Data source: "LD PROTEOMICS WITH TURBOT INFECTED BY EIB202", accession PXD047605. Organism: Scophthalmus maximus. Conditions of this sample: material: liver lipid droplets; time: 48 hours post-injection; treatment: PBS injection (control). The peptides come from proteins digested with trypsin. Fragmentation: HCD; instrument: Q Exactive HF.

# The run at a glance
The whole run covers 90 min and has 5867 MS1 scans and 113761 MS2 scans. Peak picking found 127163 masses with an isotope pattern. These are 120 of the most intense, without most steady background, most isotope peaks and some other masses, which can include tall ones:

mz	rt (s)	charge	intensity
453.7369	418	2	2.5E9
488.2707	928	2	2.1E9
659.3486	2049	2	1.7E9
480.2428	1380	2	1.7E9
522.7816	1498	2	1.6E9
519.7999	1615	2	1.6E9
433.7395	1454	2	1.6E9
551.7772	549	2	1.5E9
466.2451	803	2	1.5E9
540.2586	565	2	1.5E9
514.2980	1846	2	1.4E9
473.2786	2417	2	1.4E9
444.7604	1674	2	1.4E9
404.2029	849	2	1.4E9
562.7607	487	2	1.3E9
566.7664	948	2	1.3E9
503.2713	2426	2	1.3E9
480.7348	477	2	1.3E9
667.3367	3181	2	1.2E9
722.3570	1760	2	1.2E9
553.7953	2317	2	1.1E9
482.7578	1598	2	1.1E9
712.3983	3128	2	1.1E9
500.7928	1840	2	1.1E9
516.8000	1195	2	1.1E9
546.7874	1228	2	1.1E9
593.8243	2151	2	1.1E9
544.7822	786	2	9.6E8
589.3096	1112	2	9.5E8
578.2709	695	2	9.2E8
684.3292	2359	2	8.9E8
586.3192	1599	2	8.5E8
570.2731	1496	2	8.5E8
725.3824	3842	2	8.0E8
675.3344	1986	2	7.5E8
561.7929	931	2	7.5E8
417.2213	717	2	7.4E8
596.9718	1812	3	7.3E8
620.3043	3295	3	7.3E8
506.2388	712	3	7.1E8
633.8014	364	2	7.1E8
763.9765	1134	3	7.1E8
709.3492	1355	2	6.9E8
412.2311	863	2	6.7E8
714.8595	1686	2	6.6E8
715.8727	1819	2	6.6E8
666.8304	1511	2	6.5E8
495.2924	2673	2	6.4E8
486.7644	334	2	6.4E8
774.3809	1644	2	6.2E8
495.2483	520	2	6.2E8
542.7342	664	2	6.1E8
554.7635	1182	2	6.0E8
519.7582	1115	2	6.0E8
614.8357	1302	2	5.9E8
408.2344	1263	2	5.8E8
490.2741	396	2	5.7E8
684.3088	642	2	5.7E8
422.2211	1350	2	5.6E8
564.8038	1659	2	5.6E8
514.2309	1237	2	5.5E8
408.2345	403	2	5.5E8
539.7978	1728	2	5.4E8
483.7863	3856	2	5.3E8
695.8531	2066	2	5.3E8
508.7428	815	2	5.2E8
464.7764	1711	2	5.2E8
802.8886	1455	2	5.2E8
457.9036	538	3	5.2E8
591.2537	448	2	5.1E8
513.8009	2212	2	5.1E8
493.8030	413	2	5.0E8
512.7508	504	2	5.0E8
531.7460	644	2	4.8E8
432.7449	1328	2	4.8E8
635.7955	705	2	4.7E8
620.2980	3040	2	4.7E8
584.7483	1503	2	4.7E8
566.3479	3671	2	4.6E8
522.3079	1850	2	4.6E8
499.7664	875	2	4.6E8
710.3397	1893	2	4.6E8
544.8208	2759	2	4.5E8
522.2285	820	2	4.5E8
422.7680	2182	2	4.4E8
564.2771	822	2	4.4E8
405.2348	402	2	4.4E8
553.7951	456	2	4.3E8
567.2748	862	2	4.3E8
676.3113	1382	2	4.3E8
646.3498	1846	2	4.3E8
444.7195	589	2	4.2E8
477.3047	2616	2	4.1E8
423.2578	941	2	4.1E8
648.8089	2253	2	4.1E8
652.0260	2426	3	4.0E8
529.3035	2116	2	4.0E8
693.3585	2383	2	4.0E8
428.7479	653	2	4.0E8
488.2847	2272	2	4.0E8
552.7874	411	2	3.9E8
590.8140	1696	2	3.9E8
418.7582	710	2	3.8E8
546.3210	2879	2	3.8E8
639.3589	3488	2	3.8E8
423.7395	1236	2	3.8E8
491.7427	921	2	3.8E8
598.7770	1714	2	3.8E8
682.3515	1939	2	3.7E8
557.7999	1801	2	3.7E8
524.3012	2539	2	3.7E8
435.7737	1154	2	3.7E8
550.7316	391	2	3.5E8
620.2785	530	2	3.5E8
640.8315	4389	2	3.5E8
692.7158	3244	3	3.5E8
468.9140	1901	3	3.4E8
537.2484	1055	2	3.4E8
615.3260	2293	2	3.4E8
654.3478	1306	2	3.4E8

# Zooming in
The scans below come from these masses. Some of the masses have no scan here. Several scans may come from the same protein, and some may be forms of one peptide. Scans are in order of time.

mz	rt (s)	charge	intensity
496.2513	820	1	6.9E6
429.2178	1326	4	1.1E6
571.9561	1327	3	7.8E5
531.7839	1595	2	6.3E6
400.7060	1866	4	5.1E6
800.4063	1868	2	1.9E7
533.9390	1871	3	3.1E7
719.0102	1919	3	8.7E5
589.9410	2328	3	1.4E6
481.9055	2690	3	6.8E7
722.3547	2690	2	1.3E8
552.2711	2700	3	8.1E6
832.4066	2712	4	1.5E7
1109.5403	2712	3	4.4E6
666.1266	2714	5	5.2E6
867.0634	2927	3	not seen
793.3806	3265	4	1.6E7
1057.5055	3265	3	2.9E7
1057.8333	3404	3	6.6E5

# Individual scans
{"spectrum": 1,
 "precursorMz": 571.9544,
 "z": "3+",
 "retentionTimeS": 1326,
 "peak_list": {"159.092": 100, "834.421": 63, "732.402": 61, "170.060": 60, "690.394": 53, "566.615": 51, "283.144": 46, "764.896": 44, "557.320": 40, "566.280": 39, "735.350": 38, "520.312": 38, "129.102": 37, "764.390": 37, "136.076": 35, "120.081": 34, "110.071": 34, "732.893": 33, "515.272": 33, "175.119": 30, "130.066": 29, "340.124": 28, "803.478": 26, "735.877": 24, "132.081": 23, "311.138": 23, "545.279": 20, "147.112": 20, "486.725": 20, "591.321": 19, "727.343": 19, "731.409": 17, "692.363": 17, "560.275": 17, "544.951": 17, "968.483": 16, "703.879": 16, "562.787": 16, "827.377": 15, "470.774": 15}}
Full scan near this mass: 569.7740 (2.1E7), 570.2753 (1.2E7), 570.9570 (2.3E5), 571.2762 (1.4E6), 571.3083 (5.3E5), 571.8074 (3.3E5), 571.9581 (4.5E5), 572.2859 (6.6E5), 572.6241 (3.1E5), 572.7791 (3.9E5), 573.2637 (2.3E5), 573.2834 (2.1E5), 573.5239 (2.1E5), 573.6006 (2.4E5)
Ranking:
1. WGSALEM(+15.99)HTKPWVR: strong, 85%
Source protein: Hcy-binding domain-containing protein (F2P81_014125, A0A6A4SN23)
Identified fragments:
110.071: Imm-H
159.092: Imm-W
175.119: y1
557.320: y4
566.280: precursor-NH3³⁺
566.615: precursor-NH3³⁺ 13C
692.363: y11²⁺
703.879: y12-CH4SO²⁺
727.343: b7-CH4SO
735.877: y12²⁺
764.390: y13²⁺
764.896: y13²⁺ 13C

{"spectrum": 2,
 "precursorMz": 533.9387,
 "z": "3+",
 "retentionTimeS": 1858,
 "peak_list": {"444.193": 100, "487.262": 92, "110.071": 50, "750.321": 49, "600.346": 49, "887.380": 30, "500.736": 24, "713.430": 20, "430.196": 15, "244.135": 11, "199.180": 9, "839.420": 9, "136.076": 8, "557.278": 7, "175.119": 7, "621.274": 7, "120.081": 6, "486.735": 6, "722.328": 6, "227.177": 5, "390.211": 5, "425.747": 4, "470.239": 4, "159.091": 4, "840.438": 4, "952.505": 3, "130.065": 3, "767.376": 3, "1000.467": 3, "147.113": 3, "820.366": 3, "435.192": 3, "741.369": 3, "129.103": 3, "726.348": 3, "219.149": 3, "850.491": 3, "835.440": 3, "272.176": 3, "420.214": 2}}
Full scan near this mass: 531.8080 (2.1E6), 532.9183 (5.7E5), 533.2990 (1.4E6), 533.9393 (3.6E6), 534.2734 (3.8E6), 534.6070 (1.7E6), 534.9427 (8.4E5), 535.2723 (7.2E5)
Ranking:
1. RDYWEHILPASGR: very strong, 99%
Source protein: Hcy-binding domain-containing protein (F2P81_014125, A0A6A4SN23)
Identified fragments:
110.071: Imm-H
136.076: Imm-Y
159.091: Imm-W
175.119: y1
199.180: int(IL-CO)
227.177: int(IL)
244.135: y5²⁺
390.211: y4
425.747: y8²⁺
444.193: b6²⁺
470.239: y5-NH3
487.262: y5
500.736: b7²⁺
557.278: b8²⁺
600.346: y6
621.274: b4
713.430: y7
722.328: a5
750.321: b5
850.491: y8
887.380: b6
1000.467: b7

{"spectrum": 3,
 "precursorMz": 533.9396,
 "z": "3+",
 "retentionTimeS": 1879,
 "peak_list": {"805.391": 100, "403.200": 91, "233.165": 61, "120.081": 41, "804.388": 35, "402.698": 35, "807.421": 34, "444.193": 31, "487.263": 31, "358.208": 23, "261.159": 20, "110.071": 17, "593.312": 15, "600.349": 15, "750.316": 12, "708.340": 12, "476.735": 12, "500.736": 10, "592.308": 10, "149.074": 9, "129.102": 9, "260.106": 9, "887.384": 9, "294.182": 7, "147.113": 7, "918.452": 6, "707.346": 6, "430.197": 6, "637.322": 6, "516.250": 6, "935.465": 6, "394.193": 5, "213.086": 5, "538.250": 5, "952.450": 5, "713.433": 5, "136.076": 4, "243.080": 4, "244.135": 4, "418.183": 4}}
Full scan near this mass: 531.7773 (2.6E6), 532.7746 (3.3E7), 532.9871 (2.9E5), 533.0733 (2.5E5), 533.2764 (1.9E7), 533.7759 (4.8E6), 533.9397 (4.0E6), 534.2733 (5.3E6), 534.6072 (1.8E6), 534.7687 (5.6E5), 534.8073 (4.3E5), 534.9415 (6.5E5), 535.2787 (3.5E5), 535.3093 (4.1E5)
The same precursor as scan 2 and at about the same time. Shared peaks include scan 2's b5, b6, b6²⁺, b7²⁺, y5, y5²⁺, y6 and y7.
Ranking:
1. RDYWEHILPASGR: moderate, 80%
Source protein: Hcy-binding domain-containing protein (F2P81_014125, A0A6A4SN23), if the peptide is right
Identified fragments:
110.071: Imm-H
136.076: Imm-Y
244.135: y5²⁺
444.193: b6²⁺
487.263: y5
500.736: b7²⁺
600.349: y6
713.433: y7
750.316: b5
887.384: b6

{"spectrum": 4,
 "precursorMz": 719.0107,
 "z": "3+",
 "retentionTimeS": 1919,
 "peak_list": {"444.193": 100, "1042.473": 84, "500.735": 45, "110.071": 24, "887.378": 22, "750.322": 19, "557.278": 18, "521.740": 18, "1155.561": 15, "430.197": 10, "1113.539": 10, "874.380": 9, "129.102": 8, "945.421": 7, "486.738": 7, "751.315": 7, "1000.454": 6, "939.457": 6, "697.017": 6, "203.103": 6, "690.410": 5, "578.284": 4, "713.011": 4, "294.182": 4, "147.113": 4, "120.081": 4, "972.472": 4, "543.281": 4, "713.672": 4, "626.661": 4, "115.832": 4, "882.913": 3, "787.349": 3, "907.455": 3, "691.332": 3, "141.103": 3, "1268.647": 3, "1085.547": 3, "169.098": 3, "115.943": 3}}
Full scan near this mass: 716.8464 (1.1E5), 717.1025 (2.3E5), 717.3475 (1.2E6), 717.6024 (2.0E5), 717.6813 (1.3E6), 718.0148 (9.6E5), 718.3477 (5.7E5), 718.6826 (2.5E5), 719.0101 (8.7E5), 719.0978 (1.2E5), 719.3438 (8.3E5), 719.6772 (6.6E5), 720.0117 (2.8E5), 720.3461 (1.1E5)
Against scan 2, the neutral mass is about 555.22 Da heavier. Shared peaks include scan 2's b5, b6, b6²⁺, b7, b7²⁺ and b8²⁺. Shifted by that mass, divided by the ion's charge: that scan's y4 to 945.421 (y9 here), y5 to 1042.473 (y10 here), y5²⁺ to 521.740 (y10²⁺ here), y6 to 1155.561 (y11 here), y7 to 1268.647 (y12 here).
Ranking:
1. RDYWEHILPASGRPNC(+57.02)PS: strong, 90%
Source protein: Hcy-binding domain-containing protein (F2P81_014125, A0A6A4SN23)
Identified fragments:
110.071: Imm-H
141.103: int(PA-CO)
169.098: int(PA)
203.103: y2
444.193: b6²⁺
500.735: b7²⁺
521.740: y10²⁺
557.278: b8²⁺
578.284: y11²⁺
713.011: precursor-H2O³⁺
750.322: b5
787.349: y7
874.380: y8
887.378: b6
945.421: y9
972.472: a7
1000.454: b7
1042.473: y10
1085.547: a8
1113.539: b8
1155.561: y11
1268.647: y12

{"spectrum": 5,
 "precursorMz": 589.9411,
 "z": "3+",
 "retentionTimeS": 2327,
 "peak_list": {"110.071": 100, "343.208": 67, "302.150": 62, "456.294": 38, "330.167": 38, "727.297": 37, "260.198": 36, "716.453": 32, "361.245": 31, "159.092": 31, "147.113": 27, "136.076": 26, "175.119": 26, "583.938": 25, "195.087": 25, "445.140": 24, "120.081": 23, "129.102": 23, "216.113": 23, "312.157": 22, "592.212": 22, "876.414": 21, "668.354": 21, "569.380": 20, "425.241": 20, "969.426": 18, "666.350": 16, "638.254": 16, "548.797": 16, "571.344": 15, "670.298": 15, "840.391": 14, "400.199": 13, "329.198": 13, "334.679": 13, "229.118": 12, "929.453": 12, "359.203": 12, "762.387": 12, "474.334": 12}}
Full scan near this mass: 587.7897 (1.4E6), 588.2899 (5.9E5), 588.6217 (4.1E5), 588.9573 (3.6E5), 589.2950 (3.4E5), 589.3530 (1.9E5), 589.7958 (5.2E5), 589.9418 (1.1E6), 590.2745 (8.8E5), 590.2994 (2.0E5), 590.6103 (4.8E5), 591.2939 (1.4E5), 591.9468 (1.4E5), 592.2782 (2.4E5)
Ranking:
1. HGMWGSALEMHTKPW: strong, 90%
Source protein: Hcy-binding domain-containing protein (F2P81_014125, A0A6A4SN23)
Identified fragments:
110.071: Imm-H
159.092: Imm-W
195.087: b2
302.150: y2
334.679: y5²⁺
400.199: y6²⁺
583.938: precursor-H2O³⁺
638.254: b6-H2O
668.354: y5
727.297: b7
969.426: b9

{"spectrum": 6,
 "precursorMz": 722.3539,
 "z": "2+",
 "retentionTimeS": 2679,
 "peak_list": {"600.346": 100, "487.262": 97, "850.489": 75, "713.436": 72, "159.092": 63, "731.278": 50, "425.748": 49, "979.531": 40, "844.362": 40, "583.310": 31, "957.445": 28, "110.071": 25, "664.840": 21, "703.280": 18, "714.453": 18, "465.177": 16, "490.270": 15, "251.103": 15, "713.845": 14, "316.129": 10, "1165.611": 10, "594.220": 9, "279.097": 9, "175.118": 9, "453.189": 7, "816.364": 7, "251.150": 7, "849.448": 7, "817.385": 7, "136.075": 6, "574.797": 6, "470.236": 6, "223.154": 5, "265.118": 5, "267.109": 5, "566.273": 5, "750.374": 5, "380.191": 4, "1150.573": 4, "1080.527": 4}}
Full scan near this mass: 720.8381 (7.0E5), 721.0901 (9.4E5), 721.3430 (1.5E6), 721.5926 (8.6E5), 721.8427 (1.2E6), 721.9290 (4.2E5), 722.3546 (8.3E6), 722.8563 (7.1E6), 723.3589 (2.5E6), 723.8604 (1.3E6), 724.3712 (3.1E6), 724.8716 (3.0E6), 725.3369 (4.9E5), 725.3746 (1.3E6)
Compared with scan 2, the neutral mass is about 156.10 Da lighter. Recurring here: that scan's y1, y5, y6, y7, y8 and y8²⁺. Moved by the same mass: scan 2's b4 to 465.177 (b3 here), b5 to 594.220 (b4 here), b6 to 731.278 (b5 here), b7 to 844.362 (b6 here).
Ranking:
1. DYWEHILPASGR: very strong, 99%
Source protein: Hcy-binding domain-containing protein (F2P81_014125, A0A6A4SN23)
Identified fragments:
110.071: Imm-H
136.075: Imm-Y
159.092: Imm-W
175.118: y1
223.154: int(HI-CO)
251.103: a2
251.150: int(HI)
267.109: int(EH)
279.097: b2
316.129: int(WE)
380.191: int(EHI)
425.748: y8²⁺
453.189: int(WEH)
465.177: b3
470.236: y5-NH3
487.262: y5
490.270: y9²⁺
566.273: int(WEHI)
574.797: y10-NH3²⁺
583.310: y10²⁺
594.220: b4
600.346: y6
664.840: y11²⁺
703.280: a5
713.436: y7
713.845: precursor-NH3²⁺
731.278: b5
816.364: a6
844.362: b6
850.489: y8
957.445: b7
979.531: y9
1165.611: y10

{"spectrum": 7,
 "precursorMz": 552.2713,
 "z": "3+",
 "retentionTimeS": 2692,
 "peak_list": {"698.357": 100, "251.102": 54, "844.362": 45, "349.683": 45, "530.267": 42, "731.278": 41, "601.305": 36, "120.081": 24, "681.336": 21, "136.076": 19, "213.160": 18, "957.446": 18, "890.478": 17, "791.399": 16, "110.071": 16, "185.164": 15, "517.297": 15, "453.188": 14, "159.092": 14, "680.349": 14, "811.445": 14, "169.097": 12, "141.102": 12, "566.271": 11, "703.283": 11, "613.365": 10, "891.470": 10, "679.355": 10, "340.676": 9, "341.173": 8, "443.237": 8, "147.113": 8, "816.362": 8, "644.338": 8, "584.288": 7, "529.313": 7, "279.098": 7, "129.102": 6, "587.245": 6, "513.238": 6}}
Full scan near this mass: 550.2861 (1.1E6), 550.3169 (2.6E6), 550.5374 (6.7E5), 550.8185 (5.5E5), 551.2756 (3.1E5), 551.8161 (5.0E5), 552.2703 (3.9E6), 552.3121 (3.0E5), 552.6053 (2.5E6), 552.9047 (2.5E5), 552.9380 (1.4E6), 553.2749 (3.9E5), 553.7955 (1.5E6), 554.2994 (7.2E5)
Compared with scan 6, the neutral mass is about 211.10 Da heavier. Recurring here: that scan's b2, b5, b6 and b7. Moved by the same mass: that scan's y5 to 698.357 (y7 here), y6 to 811.445 (y8 here).
Ranking:
1. DYWEHILPASGRPN: very strong, 99%
Source protein: Hcy-binding domain-containing protein (F2P81_014125, A0A6A4SN23)
Identified fragments:
110.071: Imm-H
136.076: Imm-Y
141.102: int(PA-CO)
159.092: Imm-W
169.097: int(PA)
251.102: a2
279.098: b2
340.676: y7-H2O²⁺
341.173: y7-NH3²⁺
349.683: y7²⁺
443.237: y4
453.188: int(WEH)
513.238: y5-NH3
530.267: y5
566.271: int(WEHI)
601.305: y6
680.349: y7-H2O
681.336: y7-NH3
698.357: y7
703.283: a5
731.278: b5
811.445: y8
816.362: a6
844.362: b6
957.446: b7

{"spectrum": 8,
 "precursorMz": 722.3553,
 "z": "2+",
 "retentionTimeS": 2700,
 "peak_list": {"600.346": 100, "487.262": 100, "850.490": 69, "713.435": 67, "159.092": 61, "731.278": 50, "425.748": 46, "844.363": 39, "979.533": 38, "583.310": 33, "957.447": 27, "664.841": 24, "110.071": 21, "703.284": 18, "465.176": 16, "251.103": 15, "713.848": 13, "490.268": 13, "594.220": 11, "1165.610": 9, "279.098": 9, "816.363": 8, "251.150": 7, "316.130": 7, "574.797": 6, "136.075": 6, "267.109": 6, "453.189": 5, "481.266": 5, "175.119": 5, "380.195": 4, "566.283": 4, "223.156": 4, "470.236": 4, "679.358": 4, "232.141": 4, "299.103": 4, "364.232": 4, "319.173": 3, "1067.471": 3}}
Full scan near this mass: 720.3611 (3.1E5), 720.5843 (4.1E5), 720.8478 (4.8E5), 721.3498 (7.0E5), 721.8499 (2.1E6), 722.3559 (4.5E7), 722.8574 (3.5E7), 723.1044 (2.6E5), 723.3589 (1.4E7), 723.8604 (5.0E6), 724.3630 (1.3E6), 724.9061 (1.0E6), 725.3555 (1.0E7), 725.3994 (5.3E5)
The same precursor as scan 6 and at about the same time. The peaks in common include scan 6's y7, y8, y8²⁺, y9, y9²⁺, y10, y10²⁺ and y11²⁺.
Ranking:
1. DYWEHILPASGR: very strong, 99%
Source protein: Hcy-binding domain-containing protein (F2P81_014125, A0A6A4SN23)
Identified fragments:
110.071: Imm-H
136.075: Imm-Y
159.092: Imm-W
175.119: y1
223.156: int(HI-CO)
232.141: y2
251.103: a2
251.150: int(HI)
267.109: int(EH)
279.098: b2
316.130: int(WE)
319.173: y3
364.232: int(HIL)
380.195: int(EHI)
425.748: y8²⁺
453.189: int(WEH)
465.176: b3
470.236: y5-NH3
481.266: y9-H2O²⁺
487.262: y5
490.268: y9²⁺
574.797: y10-NH3²⁺
583.310: y10²⁺
594.220: b4
600.346: y6
664.841: y11²⁺
703.284: a5
713.435: y7
713.848: precursor-NH3²⁺
731.278: b5
816.363: a6
844.363: b6
850.490: y8
957.447: b7
979.533: y9
1165.610: y10

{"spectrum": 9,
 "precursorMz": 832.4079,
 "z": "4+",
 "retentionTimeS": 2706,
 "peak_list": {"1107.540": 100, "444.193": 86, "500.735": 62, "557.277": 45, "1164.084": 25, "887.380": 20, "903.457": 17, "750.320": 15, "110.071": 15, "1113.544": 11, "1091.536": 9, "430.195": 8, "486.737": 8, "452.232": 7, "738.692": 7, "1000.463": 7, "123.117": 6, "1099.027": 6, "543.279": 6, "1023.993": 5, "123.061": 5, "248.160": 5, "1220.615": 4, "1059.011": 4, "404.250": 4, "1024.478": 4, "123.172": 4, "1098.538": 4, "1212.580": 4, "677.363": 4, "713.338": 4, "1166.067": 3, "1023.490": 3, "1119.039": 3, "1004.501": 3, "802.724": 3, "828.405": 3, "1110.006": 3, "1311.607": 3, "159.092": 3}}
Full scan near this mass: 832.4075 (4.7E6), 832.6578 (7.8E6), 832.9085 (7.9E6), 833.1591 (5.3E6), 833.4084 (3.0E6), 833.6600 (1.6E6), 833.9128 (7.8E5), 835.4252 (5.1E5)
Against scan 4, this peptide measures about 1171.59 Da heavier. Recurring here: that scan's b5, b6, b6²⁺, b7, b7²⁺, b8 and b8²⁺. Moved by the same mass, divided by the ion's charge: scan 4's y10²⁺ to 1107.540 (y21²⁺ here), y11²⁺ to 1164.084 (y22²⁺ here).
Ranking:
1. RDYWEHILPASGRPNC(+57.02)PSVSTPESWGVTK: strong, 90%
Source protein: Hcy-binding domain-containing protein (F2P81_014125, A0A6A4SN23)
Identified fragments:
110.071: Imm-H
159.092: Imm-W
248.160: y2
404.250: y4
444.193: b6²⁺
452.232: y8²⁺
500.735: b7²⁺
557.277: b8²⁺
677.363: y6
738.692: y21³⁺
750.320: b5
887.380: b6
903.457: y8
1000.463: b7
1004.501: y9
1023.490: y19²⁺
1023.993: y19²⁺ 13C
1059.011: y20²⁺
1091.536: y10
1098.538: y21-H2O²⁺
1099.027: y21-NH3²⁺
1107.540: y21²⁺
1113.544: b8
1164.084: y22²⁺
1212.580: b21²⁺
1220.615: y23²⁺

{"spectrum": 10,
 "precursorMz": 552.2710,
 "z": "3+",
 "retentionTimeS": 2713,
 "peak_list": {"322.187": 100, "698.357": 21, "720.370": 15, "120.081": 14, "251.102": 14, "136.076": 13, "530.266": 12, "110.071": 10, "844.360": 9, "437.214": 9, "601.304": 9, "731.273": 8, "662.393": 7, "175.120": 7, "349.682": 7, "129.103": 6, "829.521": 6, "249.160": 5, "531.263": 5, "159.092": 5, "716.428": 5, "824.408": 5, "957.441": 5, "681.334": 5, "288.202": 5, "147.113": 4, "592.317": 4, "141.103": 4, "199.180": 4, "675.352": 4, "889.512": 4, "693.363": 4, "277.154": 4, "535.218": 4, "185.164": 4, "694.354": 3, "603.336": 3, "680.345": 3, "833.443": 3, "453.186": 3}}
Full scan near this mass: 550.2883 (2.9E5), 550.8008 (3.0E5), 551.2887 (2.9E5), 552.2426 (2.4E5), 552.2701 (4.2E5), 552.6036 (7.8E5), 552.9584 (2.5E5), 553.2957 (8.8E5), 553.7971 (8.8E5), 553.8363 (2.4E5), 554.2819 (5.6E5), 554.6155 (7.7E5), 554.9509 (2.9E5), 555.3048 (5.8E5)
The same precursor as scan 7 and at about the same time. Recurring here: scan 7's b5, b6, b7, y5, y6, y7 and y7²⁺.
Ranking:
1. DYWEHILPASGRPN: strong, 90%
Source protein: Hcy-binding domain-containing protein (F2P81_014125, A0A6A4SN23)
Identified fragments:
110.071: Imm-H
136.076: Imm-Y
159.092: Imm-W
251.102: a2
349.682: y7²⁺
453.186: int(WEH)
530.266: y5
601.304: y6
680.345: y7-H2O
681.334: y7-NH3
698.357: y7
731.273: b5
844.360: b6
957.441: b7

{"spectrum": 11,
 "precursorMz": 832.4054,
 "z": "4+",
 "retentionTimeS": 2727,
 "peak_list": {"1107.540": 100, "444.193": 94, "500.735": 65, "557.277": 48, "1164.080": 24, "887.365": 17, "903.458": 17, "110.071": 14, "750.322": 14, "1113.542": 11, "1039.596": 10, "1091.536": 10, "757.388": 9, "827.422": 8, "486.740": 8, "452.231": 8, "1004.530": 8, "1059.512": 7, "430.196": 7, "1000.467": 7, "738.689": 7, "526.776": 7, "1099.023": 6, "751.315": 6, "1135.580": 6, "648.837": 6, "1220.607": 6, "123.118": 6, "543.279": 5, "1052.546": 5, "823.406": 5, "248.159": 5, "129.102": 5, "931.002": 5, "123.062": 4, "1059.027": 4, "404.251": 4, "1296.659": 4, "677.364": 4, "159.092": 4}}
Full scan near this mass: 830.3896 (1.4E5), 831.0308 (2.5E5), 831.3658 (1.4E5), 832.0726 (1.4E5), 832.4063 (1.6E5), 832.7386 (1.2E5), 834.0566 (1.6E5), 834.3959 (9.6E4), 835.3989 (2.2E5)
Same precursor as scan 9 and at about the same time. The peaks in common include that scan's y8, y8²⁺, y10, y20²⁺, y21²⁺, y21³⁺, y22²⁺ and y23²⁺.
Ranking:
1. RDYWEHILPASGRPNC(+57.02)PSVSTPESWGVTK: strong, 90%
Source protein: Hcy-binding domain-containing protein (F2P81_014125, A0A6A4SN23)
Identified fragments:
110.071: Imm-H
129.102: y1-H2O
159.092: Imm-W
248.159: y2
404.251: y4
444.193: b6²⁺
452.231: y8²⁺
500.735: b7²⁺
557.277: b8²⁺
677.364: y6
738.689: y21³⁺
750.322: b5
887.365: b6
903.458: y8
1000.467: b7
1059.027: y20²⁺
1091.536: y10
1099.023: y21-NH3²⁺
1107.540: y21²⁺
1113.542: b8
1164.080: y22²⁺
1220.607: y23²⁺

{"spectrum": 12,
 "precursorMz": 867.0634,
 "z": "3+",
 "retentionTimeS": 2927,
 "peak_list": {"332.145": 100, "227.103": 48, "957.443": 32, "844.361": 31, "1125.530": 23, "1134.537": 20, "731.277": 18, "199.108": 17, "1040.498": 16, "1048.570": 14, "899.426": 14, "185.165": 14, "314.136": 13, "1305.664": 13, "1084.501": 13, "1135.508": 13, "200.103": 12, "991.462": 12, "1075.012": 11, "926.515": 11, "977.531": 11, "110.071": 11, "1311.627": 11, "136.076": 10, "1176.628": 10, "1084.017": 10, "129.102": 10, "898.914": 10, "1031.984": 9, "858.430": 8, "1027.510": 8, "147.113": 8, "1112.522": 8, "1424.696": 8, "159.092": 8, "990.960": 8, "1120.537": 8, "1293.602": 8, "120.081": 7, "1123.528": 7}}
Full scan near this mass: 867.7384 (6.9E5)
Compared with scan 7, the neutral mass is about 944.38 Da heavier. Recurring here: that scan's b5, b6 and b7.
Ranking:
1. DYWEHILPASGRPNC(+57.02)PSVSTPES: strong, 90%
Source protein: Hcy-binding domain-containing protein (F2P81_014125, A0A6A4SN23)
Identified fragments:
110.071: Imm-H
136.076: Imm-Y
159.092: Imm-W
199.108: int(TP)
227.103: int(PE)
314.136: y3-H2O
332.145: y3
731.277: b5
844.361: b6
898.914: b15²⁺
957.443: b7
990.960: b17²⁺
991.462: b17²⁺ 13C
1031.984: b18-NH3²⁺
1040.498: b18²⁺
1075.012: b19-H2O²⁺
1084.017: b19²⁺
1125.530: b9
1134.537: b20²⁺

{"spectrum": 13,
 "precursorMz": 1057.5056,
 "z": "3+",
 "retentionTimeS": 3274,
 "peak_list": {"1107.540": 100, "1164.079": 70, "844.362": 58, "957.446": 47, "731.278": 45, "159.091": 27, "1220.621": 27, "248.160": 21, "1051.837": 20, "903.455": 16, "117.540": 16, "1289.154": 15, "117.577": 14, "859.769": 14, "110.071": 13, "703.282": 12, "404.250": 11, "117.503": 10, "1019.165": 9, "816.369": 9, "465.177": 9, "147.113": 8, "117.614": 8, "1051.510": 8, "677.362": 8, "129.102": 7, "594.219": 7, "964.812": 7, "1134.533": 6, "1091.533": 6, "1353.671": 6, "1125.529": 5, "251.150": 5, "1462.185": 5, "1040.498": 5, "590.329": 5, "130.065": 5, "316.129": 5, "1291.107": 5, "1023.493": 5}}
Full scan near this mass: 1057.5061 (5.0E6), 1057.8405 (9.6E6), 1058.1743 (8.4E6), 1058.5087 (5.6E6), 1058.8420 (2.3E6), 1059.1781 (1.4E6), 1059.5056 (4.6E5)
Against scan 11, this peptide measures about 156.10 Da lighter. Recurring here: that scan's y2, y4, y6, y8, y10, y21²⁺, y22²⁺ and y23²⁺. Shifted by that mass: that scan's b5 to 594.219 (b4 here), b6 to 731.278 (b5 here), b7 to 844.362 (b6 here), b8 to 957.446 (b7 here).
Ranking:
1. DYWEHILPASGRPNC(+57.02)PSVSTPESWGVTK: strong, 90%
Source protein: Hcy-binding domain-containing protein (F2P81_014125, A0A6A4SN23)
Identified fragments:
110.071: Imm-H
129.102: y1-H2O
147.113: y1
159.091: Imm-W
248.160: y2
251.150: int(HI)
316.129: int(WE)
404.250: y4
465.177: b3
590.329: y5
594.219: b4
677.362: y6
703.282: a5
731.278: b5
816.369: y15-NH3²⁺
844.362: b6
903.455: y8
957.446: b7
964.812: y26³⁺
1019.165: y27³⁺
1023.493: y19²⁺
1040.498: b18²⁺
1051.510: precursor-H2O³⁺
1051.837: precursor-NH3³⁺
1091.533: y10
1107.540: y21²⁺
1125.529: b9
1134.533: b20²⁺
1164.079: y22²⁺
1220.621: y23²⁺
1289.154: y24²⁺
1291.107: b23²⁺
1353.671: y25²⁺
1462.185: b26²⁺

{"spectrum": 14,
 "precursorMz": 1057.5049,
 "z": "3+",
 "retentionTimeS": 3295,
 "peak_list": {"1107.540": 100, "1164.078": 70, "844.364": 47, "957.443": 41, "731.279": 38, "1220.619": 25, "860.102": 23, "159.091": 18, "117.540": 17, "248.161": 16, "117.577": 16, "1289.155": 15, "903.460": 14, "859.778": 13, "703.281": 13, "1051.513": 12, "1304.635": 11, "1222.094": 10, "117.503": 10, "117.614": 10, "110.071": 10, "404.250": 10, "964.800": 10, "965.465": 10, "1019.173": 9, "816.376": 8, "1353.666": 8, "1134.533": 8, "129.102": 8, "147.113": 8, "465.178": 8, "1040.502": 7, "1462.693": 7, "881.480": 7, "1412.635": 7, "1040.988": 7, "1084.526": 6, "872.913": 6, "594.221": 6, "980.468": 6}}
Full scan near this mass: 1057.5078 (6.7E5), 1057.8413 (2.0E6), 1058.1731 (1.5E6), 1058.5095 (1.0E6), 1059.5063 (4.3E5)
Same precursor as scan 13 and at about the same time. The peaks in common include that scan's y2, y4, y8, y21²⁺, y22²⁺, y23²⁺, y24²⁺ and y25²⁺.
Ranking:
1. DYWEHILPASGRPNC(+57.02)PSVSTPESWGVTK: strong, 90%
Source protein: Hcy-binding domain-containing protein (F2P81_014125, A0A6A4SN23)
Identified fragments:
110.071: Imm-H
129.102: y1-H2O
147.113: y1
159.091: Imm-W
248.161: y2
404.250: y4
465.178: b3
594.221: b4
703.281: a5
731.279: b5
816.376: y15-NH3²⁺
844.364: b6
903.460: y8
957.443: b7
1040.502: b18²⁺
1051.513: precursor-H2O³⁺
1107.540: y21²⁺
1134.533: b20²⁺
1164.078: y22²⁺
1220.619: y23²⁺
1289.155: y24²⁺
1353.666: y25²⁺
1412.635: b25²⁺

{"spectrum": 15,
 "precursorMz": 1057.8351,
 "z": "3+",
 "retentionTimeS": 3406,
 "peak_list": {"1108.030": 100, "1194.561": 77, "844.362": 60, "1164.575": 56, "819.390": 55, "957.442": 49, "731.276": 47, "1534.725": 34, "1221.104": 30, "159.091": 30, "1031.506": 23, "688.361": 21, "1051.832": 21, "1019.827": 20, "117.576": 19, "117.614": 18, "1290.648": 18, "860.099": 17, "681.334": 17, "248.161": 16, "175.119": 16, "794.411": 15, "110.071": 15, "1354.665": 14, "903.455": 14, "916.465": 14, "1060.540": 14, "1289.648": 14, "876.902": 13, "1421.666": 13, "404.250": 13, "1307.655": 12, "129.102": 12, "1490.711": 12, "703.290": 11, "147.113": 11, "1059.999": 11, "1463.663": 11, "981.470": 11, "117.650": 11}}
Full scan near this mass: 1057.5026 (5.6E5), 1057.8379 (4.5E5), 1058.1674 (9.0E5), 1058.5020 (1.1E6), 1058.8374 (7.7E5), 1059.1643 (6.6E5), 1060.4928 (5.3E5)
Ranking:
1. DYWEHILPASGRPN(+0.98)C(+57.02)PSVSTPESWGVTK: weak, 40%
Source protein: Hcy-binding domain-containing protein (F2P81_014125, A0A6A4SN23), if the peptide is right
Identified fragments:
110.071: Imm-H
129.102: y1-H2O
147.113: y1
159.091: Imm-W
248.161: y2
404.250: y4
731.276: b5
819.390: b14²⁺
844.362: b6
903.455: y8
957.442: b7
1051.832: precursor-H2O³⁺
1108.030: y21²⁺
1164.575: y22²⁺
1194.561: b10-H2O
1221.104: y23²⁺
1289.648: y24²⁺
1534.725: y14

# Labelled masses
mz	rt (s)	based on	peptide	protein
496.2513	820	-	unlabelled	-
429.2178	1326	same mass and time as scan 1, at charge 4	WGSALEM(+15.99)HTKPWVR	Hcy-binding domain-containing protein (A0A6A4SN23)
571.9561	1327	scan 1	WGSALEM(+15.99)HTKPWVR	Hcy-binding domain-containing protein (A0A6A4SN23)
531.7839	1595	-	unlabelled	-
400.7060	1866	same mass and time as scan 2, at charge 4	RDYWEHILPASGR	Hcy-binding domain-containing protein (A0A6A4SN23)
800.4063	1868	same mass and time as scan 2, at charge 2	RDYWEHILPASGR	Hcy-binding domain-containing protein (A0A6A4SN23)
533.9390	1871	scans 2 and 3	RDYWEHILPASGR	Hcy-binding domain-containing protein (A0A6A4SN23)
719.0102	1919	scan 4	RDYWEHILPASGRPNC(+57.02)PS	Hcy-binding domain-containing protein (A0A6A4SN23)
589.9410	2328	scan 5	HGMWGSALEMHTKPW	Hcy-binding domain-containing protein (A0A6A4SN23)
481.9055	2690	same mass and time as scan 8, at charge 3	DYWEHILPASGR	Hcy-binding domain-containing protein (A0A6A4SN23)
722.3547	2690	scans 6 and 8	DYWEHILPASGR	Hcy-binding domain-containing protein (A0A6A4SN23)
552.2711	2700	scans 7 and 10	DYWEHILPASGRPN	Hcy-binding domain-containing protein (A0A6A4SN23)
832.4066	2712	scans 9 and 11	RDYWEHILPASGRPNC(+57.02)PSVSTPESWGVTK	Hcy-binding domain-containing protein (A0A6A4SN23)
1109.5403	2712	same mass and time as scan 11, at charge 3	RDYWEHILPASGRPNC(+57.02)PSVSTPESWGVTK	Hcy-binding domain-containing protein (A0A6A4SN23)
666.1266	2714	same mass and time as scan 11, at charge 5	RDYWEHILPASGRPNC(+57.02)PSVSTPESWGVTK	Hcy-binding domain-containing protein (A0A6A4SN23)
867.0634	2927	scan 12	DYWEHILPASGRPNC(+57.02)PSVSTPES	Hcy-binding domain-containing protein (A0A6A4SN23)
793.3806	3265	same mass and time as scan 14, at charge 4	DYWEHILPASGRPNC(+57.02)PSVSTPESWGVTK	Hcy-binding domain-containing protein (A0A6A4SN23)
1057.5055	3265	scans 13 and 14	DYWEHILPASGRPNC(+57.02)PSVSTPESWGVTK	Hcy-binding domain-containing protein (A0A6A4SN23)
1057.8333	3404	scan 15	DYWEHILPASGRPN(+0.98)C(+57.02)PSVSTPESWGVTK (only a guess)	Hcy-binding domain-containing protein (A0A6A4SN23), if the peptide is right

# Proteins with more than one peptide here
- Scans 1, 2, 4, 5, 6, 7, 8, 9, 10, 11, 12, 13 and 14: 9 peptides of Hcy-binding domain-containing protein (F2P81_014125, A0A6A4SN23). These scans cover residues 362-378 and 383-411 of its 442 residues. Scans 3 and 15 may belong here too.